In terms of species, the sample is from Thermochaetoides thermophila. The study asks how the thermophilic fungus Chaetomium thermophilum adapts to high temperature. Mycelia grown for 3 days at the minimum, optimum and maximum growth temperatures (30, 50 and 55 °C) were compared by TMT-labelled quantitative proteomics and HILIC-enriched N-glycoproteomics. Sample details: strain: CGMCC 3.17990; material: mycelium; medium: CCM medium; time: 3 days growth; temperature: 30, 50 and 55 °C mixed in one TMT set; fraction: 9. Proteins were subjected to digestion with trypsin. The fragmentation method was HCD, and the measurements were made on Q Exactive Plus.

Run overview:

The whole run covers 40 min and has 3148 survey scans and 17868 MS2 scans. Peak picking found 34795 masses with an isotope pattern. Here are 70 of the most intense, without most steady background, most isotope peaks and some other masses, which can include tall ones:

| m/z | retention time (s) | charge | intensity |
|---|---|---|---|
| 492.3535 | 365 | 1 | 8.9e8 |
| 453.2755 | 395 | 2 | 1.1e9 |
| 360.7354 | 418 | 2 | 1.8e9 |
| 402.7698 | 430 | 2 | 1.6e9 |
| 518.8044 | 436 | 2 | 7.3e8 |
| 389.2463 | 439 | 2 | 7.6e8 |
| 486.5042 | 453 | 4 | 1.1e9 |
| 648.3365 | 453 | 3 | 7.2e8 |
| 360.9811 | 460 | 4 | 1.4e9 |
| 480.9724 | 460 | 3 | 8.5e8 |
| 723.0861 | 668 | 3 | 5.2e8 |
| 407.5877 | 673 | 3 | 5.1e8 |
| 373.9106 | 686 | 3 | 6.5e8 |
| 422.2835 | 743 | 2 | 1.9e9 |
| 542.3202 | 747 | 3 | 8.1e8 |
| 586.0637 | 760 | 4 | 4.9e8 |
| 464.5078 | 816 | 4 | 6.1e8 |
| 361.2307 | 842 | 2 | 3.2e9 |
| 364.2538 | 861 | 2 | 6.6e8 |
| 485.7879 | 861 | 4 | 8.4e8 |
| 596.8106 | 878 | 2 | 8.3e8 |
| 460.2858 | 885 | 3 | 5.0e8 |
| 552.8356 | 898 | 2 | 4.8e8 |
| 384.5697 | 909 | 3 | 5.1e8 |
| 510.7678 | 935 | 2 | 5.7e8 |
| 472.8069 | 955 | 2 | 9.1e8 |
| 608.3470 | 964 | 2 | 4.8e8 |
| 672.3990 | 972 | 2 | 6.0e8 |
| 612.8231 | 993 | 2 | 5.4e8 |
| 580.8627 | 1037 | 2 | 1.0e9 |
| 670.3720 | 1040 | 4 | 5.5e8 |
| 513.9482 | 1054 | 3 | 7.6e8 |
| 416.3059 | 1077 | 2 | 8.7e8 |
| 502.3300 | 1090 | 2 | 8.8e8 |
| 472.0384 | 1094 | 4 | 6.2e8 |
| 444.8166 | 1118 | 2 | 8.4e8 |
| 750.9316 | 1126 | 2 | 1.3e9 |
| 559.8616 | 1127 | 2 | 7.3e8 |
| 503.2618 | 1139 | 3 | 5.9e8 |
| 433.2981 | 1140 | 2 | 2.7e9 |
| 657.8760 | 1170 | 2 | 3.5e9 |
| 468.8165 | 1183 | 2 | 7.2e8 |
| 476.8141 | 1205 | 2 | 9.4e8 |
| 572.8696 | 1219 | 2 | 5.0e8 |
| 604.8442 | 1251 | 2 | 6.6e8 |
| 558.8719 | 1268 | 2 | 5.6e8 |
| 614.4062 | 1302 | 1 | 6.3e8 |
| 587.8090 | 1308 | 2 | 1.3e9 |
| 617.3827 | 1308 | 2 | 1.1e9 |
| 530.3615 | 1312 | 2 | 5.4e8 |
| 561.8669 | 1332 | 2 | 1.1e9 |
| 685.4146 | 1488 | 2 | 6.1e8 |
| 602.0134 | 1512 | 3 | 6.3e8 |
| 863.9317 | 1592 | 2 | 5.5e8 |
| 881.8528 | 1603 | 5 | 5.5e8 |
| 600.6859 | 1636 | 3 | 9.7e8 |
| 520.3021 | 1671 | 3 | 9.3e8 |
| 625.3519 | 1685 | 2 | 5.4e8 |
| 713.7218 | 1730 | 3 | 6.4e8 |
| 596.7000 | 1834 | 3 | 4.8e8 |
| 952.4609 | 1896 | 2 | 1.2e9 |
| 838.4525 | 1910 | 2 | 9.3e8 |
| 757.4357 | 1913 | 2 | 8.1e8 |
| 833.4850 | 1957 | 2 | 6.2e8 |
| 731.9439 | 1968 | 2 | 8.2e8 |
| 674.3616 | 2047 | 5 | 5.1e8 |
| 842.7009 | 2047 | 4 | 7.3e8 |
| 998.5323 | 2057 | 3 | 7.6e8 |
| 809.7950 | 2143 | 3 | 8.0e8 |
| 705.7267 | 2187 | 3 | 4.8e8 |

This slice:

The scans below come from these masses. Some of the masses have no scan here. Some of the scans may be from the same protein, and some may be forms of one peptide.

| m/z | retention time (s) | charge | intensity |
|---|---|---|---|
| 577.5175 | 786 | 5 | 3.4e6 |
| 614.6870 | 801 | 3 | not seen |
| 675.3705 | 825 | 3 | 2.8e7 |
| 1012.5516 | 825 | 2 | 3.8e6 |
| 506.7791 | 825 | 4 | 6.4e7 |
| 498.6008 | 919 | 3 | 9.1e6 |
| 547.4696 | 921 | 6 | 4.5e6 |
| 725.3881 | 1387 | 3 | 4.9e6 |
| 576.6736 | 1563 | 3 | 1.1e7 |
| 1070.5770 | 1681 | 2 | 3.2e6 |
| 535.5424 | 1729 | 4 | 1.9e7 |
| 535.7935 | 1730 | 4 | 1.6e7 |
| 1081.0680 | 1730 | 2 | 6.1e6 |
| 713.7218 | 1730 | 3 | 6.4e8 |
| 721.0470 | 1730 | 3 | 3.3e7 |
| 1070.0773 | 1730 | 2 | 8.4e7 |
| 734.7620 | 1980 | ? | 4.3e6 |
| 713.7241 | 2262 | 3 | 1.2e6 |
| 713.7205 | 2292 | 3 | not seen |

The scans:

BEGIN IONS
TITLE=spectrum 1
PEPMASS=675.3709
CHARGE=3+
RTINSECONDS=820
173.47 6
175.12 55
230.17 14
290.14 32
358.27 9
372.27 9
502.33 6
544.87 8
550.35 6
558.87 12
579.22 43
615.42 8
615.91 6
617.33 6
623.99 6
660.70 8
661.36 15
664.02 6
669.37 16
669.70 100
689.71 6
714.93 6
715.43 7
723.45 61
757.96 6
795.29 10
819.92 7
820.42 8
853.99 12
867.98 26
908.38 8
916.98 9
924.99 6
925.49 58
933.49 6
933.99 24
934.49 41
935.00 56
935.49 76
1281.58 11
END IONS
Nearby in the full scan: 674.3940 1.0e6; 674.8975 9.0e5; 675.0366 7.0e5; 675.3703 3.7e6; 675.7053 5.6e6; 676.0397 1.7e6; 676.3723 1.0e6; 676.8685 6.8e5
Peak labels: 175.12 y1, 290.14 y2, 579.22 y4, 795.29 y6, 908.38 y7, 1281.58 y10, 819.92 y11^2, 372.27 b2^2, 502.33 b4^2, 558.87 b5^2, 723.45 b8^2, 867.98 b10^2, 925.49 b11^2, 550.35 b5-NH3^2, 714.93 b8-NH3^2, 916.98 b11-NH3^2, 669.37 precursor-H2O^3, 669.70 precursor-NH3^3, 230.17 whole tag, 715.43 b8-NH3^2 iso1, 820.42 y11^2 iso1
Best match: (+229.16)-RK(+229.16)PYLITDC(+57.02)EDR
Conf.: very high
Alternative assignments: nothing close
Protein: Acetyl-CoA hydrolase (CTHT_0015140, G0S1X1, Chaetomium thermophilum)

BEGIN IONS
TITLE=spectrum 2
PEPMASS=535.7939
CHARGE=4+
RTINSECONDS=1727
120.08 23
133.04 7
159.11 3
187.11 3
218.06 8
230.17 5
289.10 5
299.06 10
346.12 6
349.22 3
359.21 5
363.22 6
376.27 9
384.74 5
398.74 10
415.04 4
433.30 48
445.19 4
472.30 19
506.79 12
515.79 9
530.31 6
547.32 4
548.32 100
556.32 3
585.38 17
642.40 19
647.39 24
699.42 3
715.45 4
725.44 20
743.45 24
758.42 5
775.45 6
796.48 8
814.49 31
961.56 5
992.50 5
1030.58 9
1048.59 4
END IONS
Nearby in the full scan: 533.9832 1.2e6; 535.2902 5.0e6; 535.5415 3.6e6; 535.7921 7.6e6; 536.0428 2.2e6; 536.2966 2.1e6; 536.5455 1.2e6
Peak labels: 376.27 y1, 433.30 y2, 548.32 y3, 647.39 y4, 775.45 y5, 992.50 y7, 359.21 b1, 472.30 b2, 585.38 b3, 642.40 b4, 743.45 b5, 814.49 b6, 961.56 b7, 1048.59 b8, 530.31 y3-H2O, 758.42 y5-NH3, 725.44 b5-H2O, 796.48 b6-H2O, 1030.58 b8-H2O, 715.45 a5, 159.11 internal SV-CO, 187.11 internal SV, 218.06 internal GC(+57.02), 289.10 internal C(+57.02)Q, 346.12 internal GC(+57.02)Q, 445.19 internal VGC(+57.02)Q, 120.08 imm. F, 133.04 imm. C(cam), 230.17 whole tag
Best match: (+229.16)-EILGTAFSVGC(+57.02)QVDGK(+229.16) selected as M+1
Conf.: very high
Alternative assignments: nothing close
Protein: 60S ribosomal protein L12-like protein (CTHT_0066380, G0SGH8, Chaetomium thermophilum)

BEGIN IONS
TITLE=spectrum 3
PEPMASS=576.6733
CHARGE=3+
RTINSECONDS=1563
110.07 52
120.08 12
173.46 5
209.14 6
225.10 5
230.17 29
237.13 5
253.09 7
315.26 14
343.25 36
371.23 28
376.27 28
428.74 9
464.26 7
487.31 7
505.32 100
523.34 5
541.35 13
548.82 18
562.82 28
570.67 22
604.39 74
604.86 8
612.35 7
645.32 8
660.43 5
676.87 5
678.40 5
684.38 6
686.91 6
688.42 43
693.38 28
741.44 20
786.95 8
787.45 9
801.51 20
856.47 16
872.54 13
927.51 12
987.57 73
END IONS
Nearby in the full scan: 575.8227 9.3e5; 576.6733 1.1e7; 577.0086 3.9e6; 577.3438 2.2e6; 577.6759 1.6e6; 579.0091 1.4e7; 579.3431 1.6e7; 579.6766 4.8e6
Peak labels: 376.27 y1, 505.32 y2, 604.39 y3, 741.44 y4, 371.23 y4^2, 856.47 y5, 428.74 y5^2, 927.51 y6, 464.26 y6^2, 693.38 y10^2, 343.25 b1, 541.35 b3, 688.42 b4, 801.51 b5, 872.54 b6, 987.57 b7, 562.82 b8^2, 612.35 b9^2, 676.87 b10^2, 487.31 y2-H2O, 684.38 y10-H2O^2, 523.34 b3-H2O, 315.26 a1, 660.43 a4, 570.67 precursor-H2O^3, 209.14 internal HV-CO, 225.10 internal DH-CO, 237.13 internal HV, 253.09 internal DH, 645.32 internal PTFLAD, 110.07 imm. H, 120.08 imm. F, 230.17 whole tag
Best match: (+229.16)-IPTFLADHVEK(+229.16)
Conf.: very high
Alternative assignments: nothing close
Protein: Acetyl-CoA hydrolase (CTHT_0015140, G0S1X1, Chaetomium thermophilum)

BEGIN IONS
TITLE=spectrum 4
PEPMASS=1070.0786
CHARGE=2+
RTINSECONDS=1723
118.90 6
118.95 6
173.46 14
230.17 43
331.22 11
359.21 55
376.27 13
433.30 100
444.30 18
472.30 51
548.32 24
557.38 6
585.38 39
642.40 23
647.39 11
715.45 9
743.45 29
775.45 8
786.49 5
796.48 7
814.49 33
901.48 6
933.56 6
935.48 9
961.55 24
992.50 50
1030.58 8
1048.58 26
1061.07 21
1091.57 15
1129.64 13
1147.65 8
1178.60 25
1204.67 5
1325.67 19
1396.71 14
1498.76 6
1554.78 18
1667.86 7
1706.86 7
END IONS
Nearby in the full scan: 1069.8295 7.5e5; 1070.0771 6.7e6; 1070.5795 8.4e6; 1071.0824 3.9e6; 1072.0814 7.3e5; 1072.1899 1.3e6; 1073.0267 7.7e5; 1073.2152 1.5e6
Peak labels: 376.27 y1, 433.30 y2, 548.32 y3, 647.39 y4, 775.45 y5, 935.48 y6, 992.50 y7, 1091.57 y8, 1178.60 y9, 1325.67 y10, 1396.71 y11, 1554.78 y13, 1667.86 y14, 359.21 b1, 472.30 b2, 585.38 b3, 642.40 b4, 743.45 b5, 814.49 b6, 961.55 b7, 1048.58 b8, 1147.65 b9, 1204.67 b10, 1706.86 b14, 796.48 b6-H2O, 1030.58 b8-H2O, 1129.64 b9-H2O, 331.22 a1, 444.30 a2, 557.38 a3, 715.45 a5, 786.49 a6, 933.56 a7, 1061.07 precursor-H2O^2, 230.17 whole tag
Best match: (+229.16)-EILGTAFSVGC(+57.02)QVDGK(+229.16)
Conf.: very high
Alternative assignments: nothing close
Protein: 60S ribosomal protein L12-like protein (CTHT_0066380, G0SGH8, Chaetomium thermophilum)

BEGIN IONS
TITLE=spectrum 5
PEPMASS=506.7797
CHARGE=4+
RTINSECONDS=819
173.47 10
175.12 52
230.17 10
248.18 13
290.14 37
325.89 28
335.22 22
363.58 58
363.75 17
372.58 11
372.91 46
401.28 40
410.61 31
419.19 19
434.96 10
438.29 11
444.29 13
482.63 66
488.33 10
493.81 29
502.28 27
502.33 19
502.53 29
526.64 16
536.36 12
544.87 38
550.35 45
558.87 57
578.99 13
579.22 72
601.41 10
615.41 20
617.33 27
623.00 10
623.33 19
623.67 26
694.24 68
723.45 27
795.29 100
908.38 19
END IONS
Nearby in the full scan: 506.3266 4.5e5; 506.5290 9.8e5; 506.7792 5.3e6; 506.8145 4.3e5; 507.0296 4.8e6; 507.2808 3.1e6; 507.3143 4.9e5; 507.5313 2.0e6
Same neutral mass as scan 1, at another charge and at about the same time. The peaks in common include that scan's b4^2, b5^2, b8^2, y1, y2, y4, y6 and y7.
Peak labels: 175.12 y1, 290.14 y2, 419.19 y3, 579.22 y4, 694.24 y5, 795.29 y6, 908.38 y7, 502.33 b4^2, 335.22 b4^3, 558.87 b5^2, 372.91 b5^3, 615.41 b6^2, 410.61 b6^3, 444.29 b7^3, 723.45 b8^2, 482.63 b8^3, 578.99 b10^3, 617.33 b11^3, 363.75 b2-NH3^2, 493.81 b4-NH3^2, 550.35 b5-NH3^2, 502.28 precursor-H2O^4, 502.53 precursor-NH3^4, 230.17 whole tag
Best match: (+229.16)-RK(+229.16)PYLITDC(+57.02)EDR
Conf.: very high
Alternative assignments: nothing close
Protein: Acetyl-CoA hydrolase (CTHT_0015140, G0S1X1, Chaetomium thermophilum)

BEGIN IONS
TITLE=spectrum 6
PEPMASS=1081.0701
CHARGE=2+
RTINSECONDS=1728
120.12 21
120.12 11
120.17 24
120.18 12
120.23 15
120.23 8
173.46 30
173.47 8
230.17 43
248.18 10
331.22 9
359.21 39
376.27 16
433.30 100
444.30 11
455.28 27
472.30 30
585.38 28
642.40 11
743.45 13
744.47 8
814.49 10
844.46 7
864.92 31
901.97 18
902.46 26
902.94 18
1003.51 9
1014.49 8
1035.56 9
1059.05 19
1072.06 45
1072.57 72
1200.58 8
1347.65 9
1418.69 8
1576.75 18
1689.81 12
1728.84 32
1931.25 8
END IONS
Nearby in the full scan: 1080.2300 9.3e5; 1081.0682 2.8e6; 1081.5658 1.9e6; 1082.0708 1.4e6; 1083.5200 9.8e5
Compared with scan 4, this peptide measures about 21.98 Da heavier. Recurring here: that scan's b1, b2, b3, b4, b5, b6, y1 and y2. Moved by the same mass: that scan's b14 to 1728.84, y7 to 1014.49, y9 to 1200.58, y10 to 1347.65, y11 to 1418.69.
Peak labels: 376.27 y1, 433.30 y2, 1014.49 y7, 1200.58 y9, 1347.65 y10, 1418.69 y11, 1576.75 y13, 901.97 y15^2, 359.21 b1, 472.30 b2, 585.38 b3, 642.40 b4, 743.45 b5, 814.49 b6, 1728.84 b14, 331.22 a1, 444.30 a2, 1072.06 precursor-H2O^2, 230.17 whole tag, 902.46 y15^2 iso1, 1072.57 precursor-H2O^2 iso1
Best match: (+229.16)-EILGTAFSVGC(+57.02)QVDGK(+229.16) plus a sodium ion in place of a proton (+21.982 Da), site not determined
Conf.: high
Alternative assignments: nothing close
Protein: 60S ribosomal protein L12-like protein (CTHT_0066380, G0SGH8, Chaetomium thermophilum)

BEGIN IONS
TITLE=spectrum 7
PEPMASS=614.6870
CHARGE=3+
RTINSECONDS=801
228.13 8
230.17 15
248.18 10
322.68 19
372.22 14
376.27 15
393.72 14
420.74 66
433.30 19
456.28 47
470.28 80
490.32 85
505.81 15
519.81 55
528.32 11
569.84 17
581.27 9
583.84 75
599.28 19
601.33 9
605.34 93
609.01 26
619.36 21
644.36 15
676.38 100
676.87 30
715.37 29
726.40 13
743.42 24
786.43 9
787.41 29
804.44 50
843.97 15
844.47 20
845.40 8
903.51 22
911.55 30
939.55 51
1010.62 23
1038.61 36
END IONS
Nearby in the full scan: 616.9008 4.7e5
Peak labels: 376.27 y1, 433.30 y2, 490.32 y3, 605.34 y4, 676.38 y5, 804.44 y6, 903.51 y7, 644.36 b3, 322.68 b3^2, 743.42 b4, 372.22 b4^2, 420.74 b5^2, 939.55 b6, 470.28 b6^2, 1038.61 b7, 519.81 b7^2, 583.84 b8^2, 619.36 b9^2, 676.87 b10^2, 786.43 y6-H2O, 787.41 y6-NH3, 393.72 y6-H2O^2, 726.40 b4-NH3, 911.55 a6, 1010.62 a7, 609.01 precursor-NH3^3, 228.13 internal VQ, 230.17 whole tag
Best match: (+229.16)-REEVPVVQADGGK(+229.16)
Conf.: very high
Alternative assignments: nothing close
Protein: Pirin-like protein (CTHT_0004730, G0RXY5, Chaetomium thermophilum)

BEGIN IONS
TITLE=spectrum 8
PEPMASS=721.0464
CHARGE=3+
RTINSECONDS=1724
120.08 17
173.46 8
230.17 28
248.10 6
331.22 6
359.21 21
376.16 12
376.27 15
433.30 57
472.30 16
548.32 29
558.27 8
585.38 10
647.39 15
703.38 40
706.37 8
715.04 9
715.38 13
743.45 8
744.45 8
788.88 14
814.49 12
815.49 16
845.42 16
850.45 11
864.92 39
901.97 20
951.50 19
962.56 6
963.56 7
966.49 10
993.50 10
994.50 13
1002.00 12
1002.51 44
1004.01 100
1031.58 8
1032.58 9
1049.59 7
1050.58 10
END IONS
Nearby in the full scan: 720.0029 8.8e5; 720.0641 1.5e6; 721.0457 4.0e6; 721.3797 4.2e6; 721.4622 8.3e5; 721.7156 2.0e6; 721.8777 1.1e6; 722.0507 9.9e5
Same neutral mass and time as scan 6, whose b2, b3, b5, b6, y2 and y15^2 recur. So this is probably the same peptide, though this scan can't settle it alone.
Peak labels: -
Best match: unidentified

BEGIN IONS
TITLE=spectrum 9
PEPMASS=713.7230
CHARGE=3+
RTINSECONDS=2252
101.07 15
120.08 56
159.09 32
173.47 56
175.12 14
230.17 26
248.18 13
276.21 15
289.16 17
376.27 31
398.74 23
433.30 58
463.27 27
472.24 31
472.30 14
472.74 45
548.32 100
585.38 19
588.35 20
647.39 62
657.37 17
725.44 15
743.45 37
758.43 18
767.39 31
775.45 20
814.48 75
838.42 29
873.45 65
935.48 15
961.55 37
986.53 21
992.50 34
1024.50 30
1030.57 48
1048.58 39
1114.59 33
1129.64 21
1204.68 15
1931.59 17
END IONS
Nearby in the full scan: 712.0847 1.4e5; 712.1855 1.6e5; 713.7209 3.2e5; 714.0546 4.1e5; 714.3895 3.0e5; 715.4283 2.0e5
Same neutral mass as scan 4, at another charge, but 9 min later. Recurring here: that scan's b10, y1, y2, y3, y4, y5, y6 and y7.
Peak labels: 376.27 y1, 433.30 y2, 548.32 y3, 647.39 y4, 775.45 y5, 935.48 y6, 992.50 y7, 472.30 b2, 585.38 b3, 743.45 b5, 814.48 b6, 961.55 b7, 1048.58 b8, 1204.68 b10, 758.43 y5-NH3, 725.44 b5-H2O, 1030.57 b8-H2O, 1129.64 b9-H2O, 101.07 imm. Q, 120.08 imm. F, 230.17 whole tag
Best match: (+229.16)-EILGTAFSVGC(+57.02)QVDGK(+229.16)
Conf.: very high
Alternative assignments: nothing close
Protein: 60S ribosomal protein L12-like protein (CTHT_0066380, G0SGH8, Chaetomium thermophilum)

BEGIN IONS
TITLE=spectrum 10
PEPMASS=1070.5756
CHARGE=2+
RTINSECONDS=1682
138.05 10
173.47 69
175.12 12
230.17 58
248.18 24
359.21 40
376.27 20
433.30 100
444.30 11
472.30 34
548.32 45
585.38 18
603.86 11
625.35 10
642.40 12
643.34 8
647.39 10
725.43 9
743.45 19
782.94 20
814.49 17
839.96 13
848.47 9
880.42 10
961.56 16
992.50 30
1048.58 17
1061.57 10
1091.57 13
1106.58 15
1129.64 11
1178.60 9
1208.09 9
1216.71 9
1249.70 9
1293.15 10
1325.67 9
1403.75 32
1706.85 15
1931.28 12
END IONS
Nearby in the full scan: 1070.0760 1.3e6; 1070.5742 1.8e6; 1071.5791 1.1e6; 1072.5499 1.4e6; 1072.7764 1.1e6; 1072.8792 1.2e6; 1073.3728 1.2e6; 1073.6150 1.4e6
Peak labels: 376.27 y1, 433.30 y2, 548.32 y3, 647.39 y4, 992.50 y7, 1091.57 y8, 1178.60 y9, 1325.67 y10, 359.21 b1, 472.30 b2, 585.38 b3, 642.40 b4, 743.45 b5, 814.49 b6, 961.56 b7, 1048.58 b8, 1706.85 b14, 725.43 b5-H2O, 1129.64 b9-H2O, 444.30 a2, 1061.57 precursor-NH3^2, 230.17 whole tag
Best match: (+229.16)-EILGTAFSVGC(+57.02)QVDGK(+229.16) selected as M+1
Conf.: very high
Alternative assignments: nothing close
Protein: 60S ribosomal protein L12-like protein (CTHT_0066380, G0SGH8, Chaetomium thermophilum)

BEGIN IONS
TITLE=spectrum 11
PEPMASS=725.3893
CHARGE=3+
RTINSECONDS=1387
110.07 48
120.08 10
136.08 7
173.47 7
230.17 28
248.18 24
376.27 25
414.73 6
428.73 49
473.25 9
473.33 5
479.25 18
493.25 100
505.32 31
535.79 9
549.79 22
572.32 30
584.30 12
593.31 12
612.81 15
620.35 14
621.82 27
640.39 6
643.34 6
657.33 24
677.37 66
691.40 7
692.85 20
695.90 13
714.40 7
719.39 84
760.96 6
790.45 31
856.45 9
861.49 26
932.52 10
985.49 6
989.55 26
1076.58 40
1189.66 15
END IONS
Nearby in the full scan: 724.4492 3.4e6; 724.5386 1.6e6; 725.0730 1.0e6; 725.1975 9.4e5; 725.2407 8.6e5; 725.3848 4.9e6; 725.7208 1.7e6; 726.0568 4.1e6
Peak labels: 376.27 y1, 505.32 y2, 620.35 y3, 677.37 y4, 790.45 y5, 861.49 y6, 932.52 y7, 989.55 y8, 1076.58 y9, 1189.66 y10, 473.25 b3, 572.32 b4, 719.39 b5, 856.45 b6, 428.73 b6^2, 985.49 b7, 493.25 b7^2, 549.79 b8^2, 593.31 b9^2, 621.82 b10^2, 657.33 b11^2, 692.85 b12^2, 584.30 b9-H2O^2, 612.81 b10-H2O^2, 691.40 a5, 110.07 imm. H, 120.08 imm. F, 230.17 whole tag
Best match: (+229.16)-DGAVFHEISGAAIGDEK(+229.16)
Conf.: very high
Alternative assignments: nothing close
Protein: Endo-1,3(4)-beta-glucanase-like protein (CTHT_0047340, G0S9V7, Chaetomium thermophilum)

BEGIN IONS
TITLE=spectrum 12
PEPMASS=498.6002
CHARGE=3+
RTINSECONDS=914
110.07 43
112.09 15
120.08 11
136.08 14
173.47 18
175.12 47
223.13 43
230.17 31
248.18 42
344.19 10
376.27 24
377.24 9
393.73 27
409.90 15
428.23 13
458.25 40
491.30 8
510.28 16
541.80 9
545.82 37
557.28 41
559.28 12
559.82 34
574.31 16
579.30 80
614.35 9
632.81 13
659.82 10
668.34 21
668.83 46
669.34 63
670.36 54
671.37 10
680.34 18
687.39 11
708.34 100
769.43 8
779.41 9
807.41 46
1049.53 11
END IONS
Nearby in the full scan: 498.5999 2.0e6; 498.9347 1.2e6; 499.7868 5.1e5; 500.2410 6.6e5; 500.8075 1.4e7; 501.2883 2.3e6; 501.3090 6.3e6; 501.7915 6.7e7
Peak labels: 175.12 y1, 223.13 y3^2, 574.31 y4, 687.39 y5, 344.19 y5^2, 393.73 y6^2, 458.25 y7^2, 559.28 y9^2, 377.24 b1, 579.30 b3, 708.34 b4, 807.41 b5, 1049.53 b7, 428.23 y3-NH3, 557.28 y4-NH3, 670.36 y5-NH3, 769.43 y6-NH3, 680.34 a4, 779.41 a5, 112.09 imm. R-NH3, 120.08 imm. F, 230.17 whole tag
Best match: (+229.16)-FSDEVIENRR
Conf.: very high
Alternative assignments: nothing close
Protein: Sorting nexin-3 (CTHT_0011560, G0S0X3, Chaetomium thermophilum)

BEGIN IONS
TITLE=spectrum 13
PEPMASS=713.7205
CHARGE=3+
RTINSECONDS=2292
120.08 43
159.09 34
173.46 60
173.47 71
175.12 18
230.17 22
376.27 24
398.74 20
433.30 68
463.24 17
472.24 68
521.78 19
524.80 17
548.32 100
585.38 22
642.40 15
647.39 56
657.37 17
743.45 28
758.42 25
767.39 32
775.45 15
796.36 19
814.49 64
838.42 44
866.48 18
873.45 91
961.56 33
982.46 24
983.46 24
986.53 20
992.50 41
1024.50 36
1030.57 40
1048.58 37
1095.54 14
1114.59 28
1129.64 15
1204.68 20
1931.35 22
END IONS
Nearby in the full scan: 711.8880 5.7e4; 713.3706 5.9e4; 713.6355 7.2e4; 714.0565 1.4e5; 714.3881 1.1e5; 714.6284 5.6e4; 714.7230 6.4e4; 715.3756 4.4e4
The same neutral mass as scan 4, at another charge, but 9 min later. Shared peaks include that scan's b8, b10, y1, y2, y3, y4, y5 and y7.
Peak labels: 376.27 y1, 433.30 y2, 548.32 y3, 647.39 y4, 775.45 y5, 992.50 y7, 585.38 b3, 642.40 b4, 743.45 b5, 814.49 b6, 961.56 b7, 1048.58 b8, 1204.68 b10, 758.42 y5-NH3, 1030.57 b8-H2O, 1129.64 b9-H2O, 120.08 imm. F, 230.17 whole tag
Best match: (+229.16)-EILGTAFSVGC(+57.02)QVDGK(+229.16)
Conf.: very high
Alternative assignments: nothing close
Protein: 60S ribosomal protein L12-like protein (CTHT_0066380, G0SGH8, Chaetomium thermophilum)

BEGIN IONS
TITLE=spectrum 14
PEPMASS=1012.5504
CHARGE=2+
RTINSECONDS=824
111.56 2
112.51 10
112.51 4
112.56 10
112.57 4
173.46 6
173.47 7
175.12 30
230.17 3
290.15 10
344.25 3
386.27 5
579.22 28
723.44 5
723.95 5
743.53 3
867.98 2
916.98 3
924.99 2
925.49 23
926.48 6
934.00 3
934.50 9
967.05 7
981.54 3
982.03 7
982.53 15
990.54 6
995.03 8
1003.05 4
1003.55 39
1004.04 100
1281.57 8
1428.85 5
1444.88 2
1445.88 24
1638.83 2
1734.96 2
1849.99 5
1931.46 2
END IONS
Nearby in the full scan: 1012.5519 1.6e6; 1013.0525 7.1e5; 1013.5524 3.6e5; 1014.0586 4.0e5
Same neutral mass as scan 5, at another charge and at about the same time. The peaks in common include scan 5's b8^2, y1, y2 and y4.
Peak labels: 175.12 y1, 290.15 y2, 579.22 y4, 1281.57 y10, 1638.83 y11, 386.27 b1, 743.53 b2, 1445.88 b8, 723.44 b8^2, 1734.96 b10, 867.98 b10^2, 1849.99 b11, 925.49 b11^2, 1428.85 b8-NH3, 916.98 b11-NH3^2, 1003.55 precursor-H2O^2, 1004.04 precursor-NH3^2, 230.17 whole tag, 723.95 b8^2 iso1
Best match: (+229.16)-RK(+229.16)PYLITDC(+57.02)EDR
Conf.: high
Alternative assignments: nothing close
Protein: Acetyl-CoA hydrolase (CTHT_0015140, G0S1X1, Chaetomium thermophilum)

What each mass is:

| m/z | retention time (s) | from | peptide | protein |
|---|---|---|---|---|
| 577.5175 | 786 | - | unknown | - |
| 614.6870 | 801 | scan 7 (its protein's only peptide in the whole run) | (+229.16)-REEVPVVQADGGK(+229.16) | Pirin-like protein (G0RXY5) (rests on one peptide) |
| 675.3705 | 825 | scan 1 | (+229.16)-RK(+229.16)PYLITDC(+57.02)EDR | Acetyl-CoA hydrolase (G0S1X1) |
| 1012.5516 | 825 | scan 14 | (+229.16)-RK(+229.16)PYLITDC(+57.02)EDR | Acetyl-CoA hydrolase (G0S1X1) |
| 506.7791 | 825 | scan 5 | (+229.16)-RK(+229.16)PYLITDC(+57.02)EDR | Acetyl-CoA hydrolase (G0S1X1) |
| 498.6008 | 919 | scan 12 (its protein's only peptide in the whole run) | (+229.16)-FSDEVIENRR | Sorting nexin-3 (G0S0X3) (rests on one peptide) |
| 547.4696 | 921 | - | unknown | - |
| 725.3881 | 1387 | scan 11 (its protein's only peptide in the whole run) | (+229.16)-DGAVFHEISGAAIGDEK(+229.16) | Endo-1,3(4)-beta-glucanase-like protein (G0S9V7) (rests on one peptide) |
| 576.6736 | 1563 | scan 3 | (+229.16)-IPTFLADHVEK(+229.16) | Acetyl-CoA hydrolase (G0S1X1) |
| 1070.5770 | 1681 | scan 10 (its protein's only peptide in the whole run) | (+229.16)-EILGTAFSVGC(+57.02)QVDGK(+229.16) selected as M+1 | 60S ribosomal protein L12-like protein (G0SGH8) (rests on one peptide) |
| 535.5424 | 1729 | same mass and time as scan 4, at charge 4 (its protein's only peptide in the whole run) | (+229.16)-EILGTAFSVGC(+57.02)QVDGK(+229.16) | 60S ribosomal protein L12-like protein (G0SGH8) (rests on one peptide) |
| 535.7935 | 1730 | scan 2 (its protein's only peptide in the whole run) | (+229.16)-EILGTAFSVGC(+57.02)QVDGK(+229.16) selected as M+1 | 60S ribosomal protein L12-like protein (G0SGH8) (rests on one peptide) |
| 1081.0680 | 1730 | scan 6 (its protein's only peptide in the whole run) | (+229.16)-EILGTAFSVGC(+57.02)QVDGK(+229.16), carrying a sodium ion in place of a proton (+21.982 Da) at an undetermined site | 60S ribosomal protein L12-like protein (G0SGH8) (rests on one peptide) |
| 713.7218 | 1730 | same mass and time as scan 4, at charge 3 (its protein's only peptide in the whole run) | (+229.16)-EILGTAFSVGC(+57.02)QVDGK(+229.16) | 60S ribosomal protein L12-like protein (G0SGH8) (rests on one peptide) |
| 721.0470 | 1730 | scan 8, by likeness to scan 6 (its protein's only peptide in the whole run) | (+229.16)-EILGTAFSVGC(+57.02)QVDGK(+229.16) and a sodium ion in place of a proton (+21.982 Da), position not fixed by the fragments | 60S ribosomal protein L12-like protein (G0SGH8) (rests on one peptide) |
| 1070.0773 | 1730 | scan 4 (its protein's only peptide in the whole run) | (+229.16)-EILGTAFSVGC(+57.02)QVDGK(+229.16) | 60S ribosomal protein L12-like protein (G0SGH8) (rests on one peptide) |
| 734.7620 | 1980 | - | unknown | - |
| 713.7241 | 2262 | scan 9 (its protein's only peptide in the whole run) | (+229.16)-EILGTAFSVGC(+57.02)QVDGK(+229.16) | 60S ribosomal protein L12-like protein (G0SGH8) (rests on one peptide) |
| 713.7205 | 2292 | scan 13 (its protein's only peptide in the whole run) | (+229.16)-EILGTAFSVGC(+57.02)QVDGK(+229.16) | 60S ribosomal protein L12-like protein (G0SGH8) (rests on one peptide) |

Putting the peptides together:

- Scans 1, 3, 5 and 14: 2 peptides of Acetyl-CoA hydrolase (CTHT_0015140, G0S1X1, Chaetomium thermophilum). These scans cover residues 52-62 and 203-214 of its 1587 residues.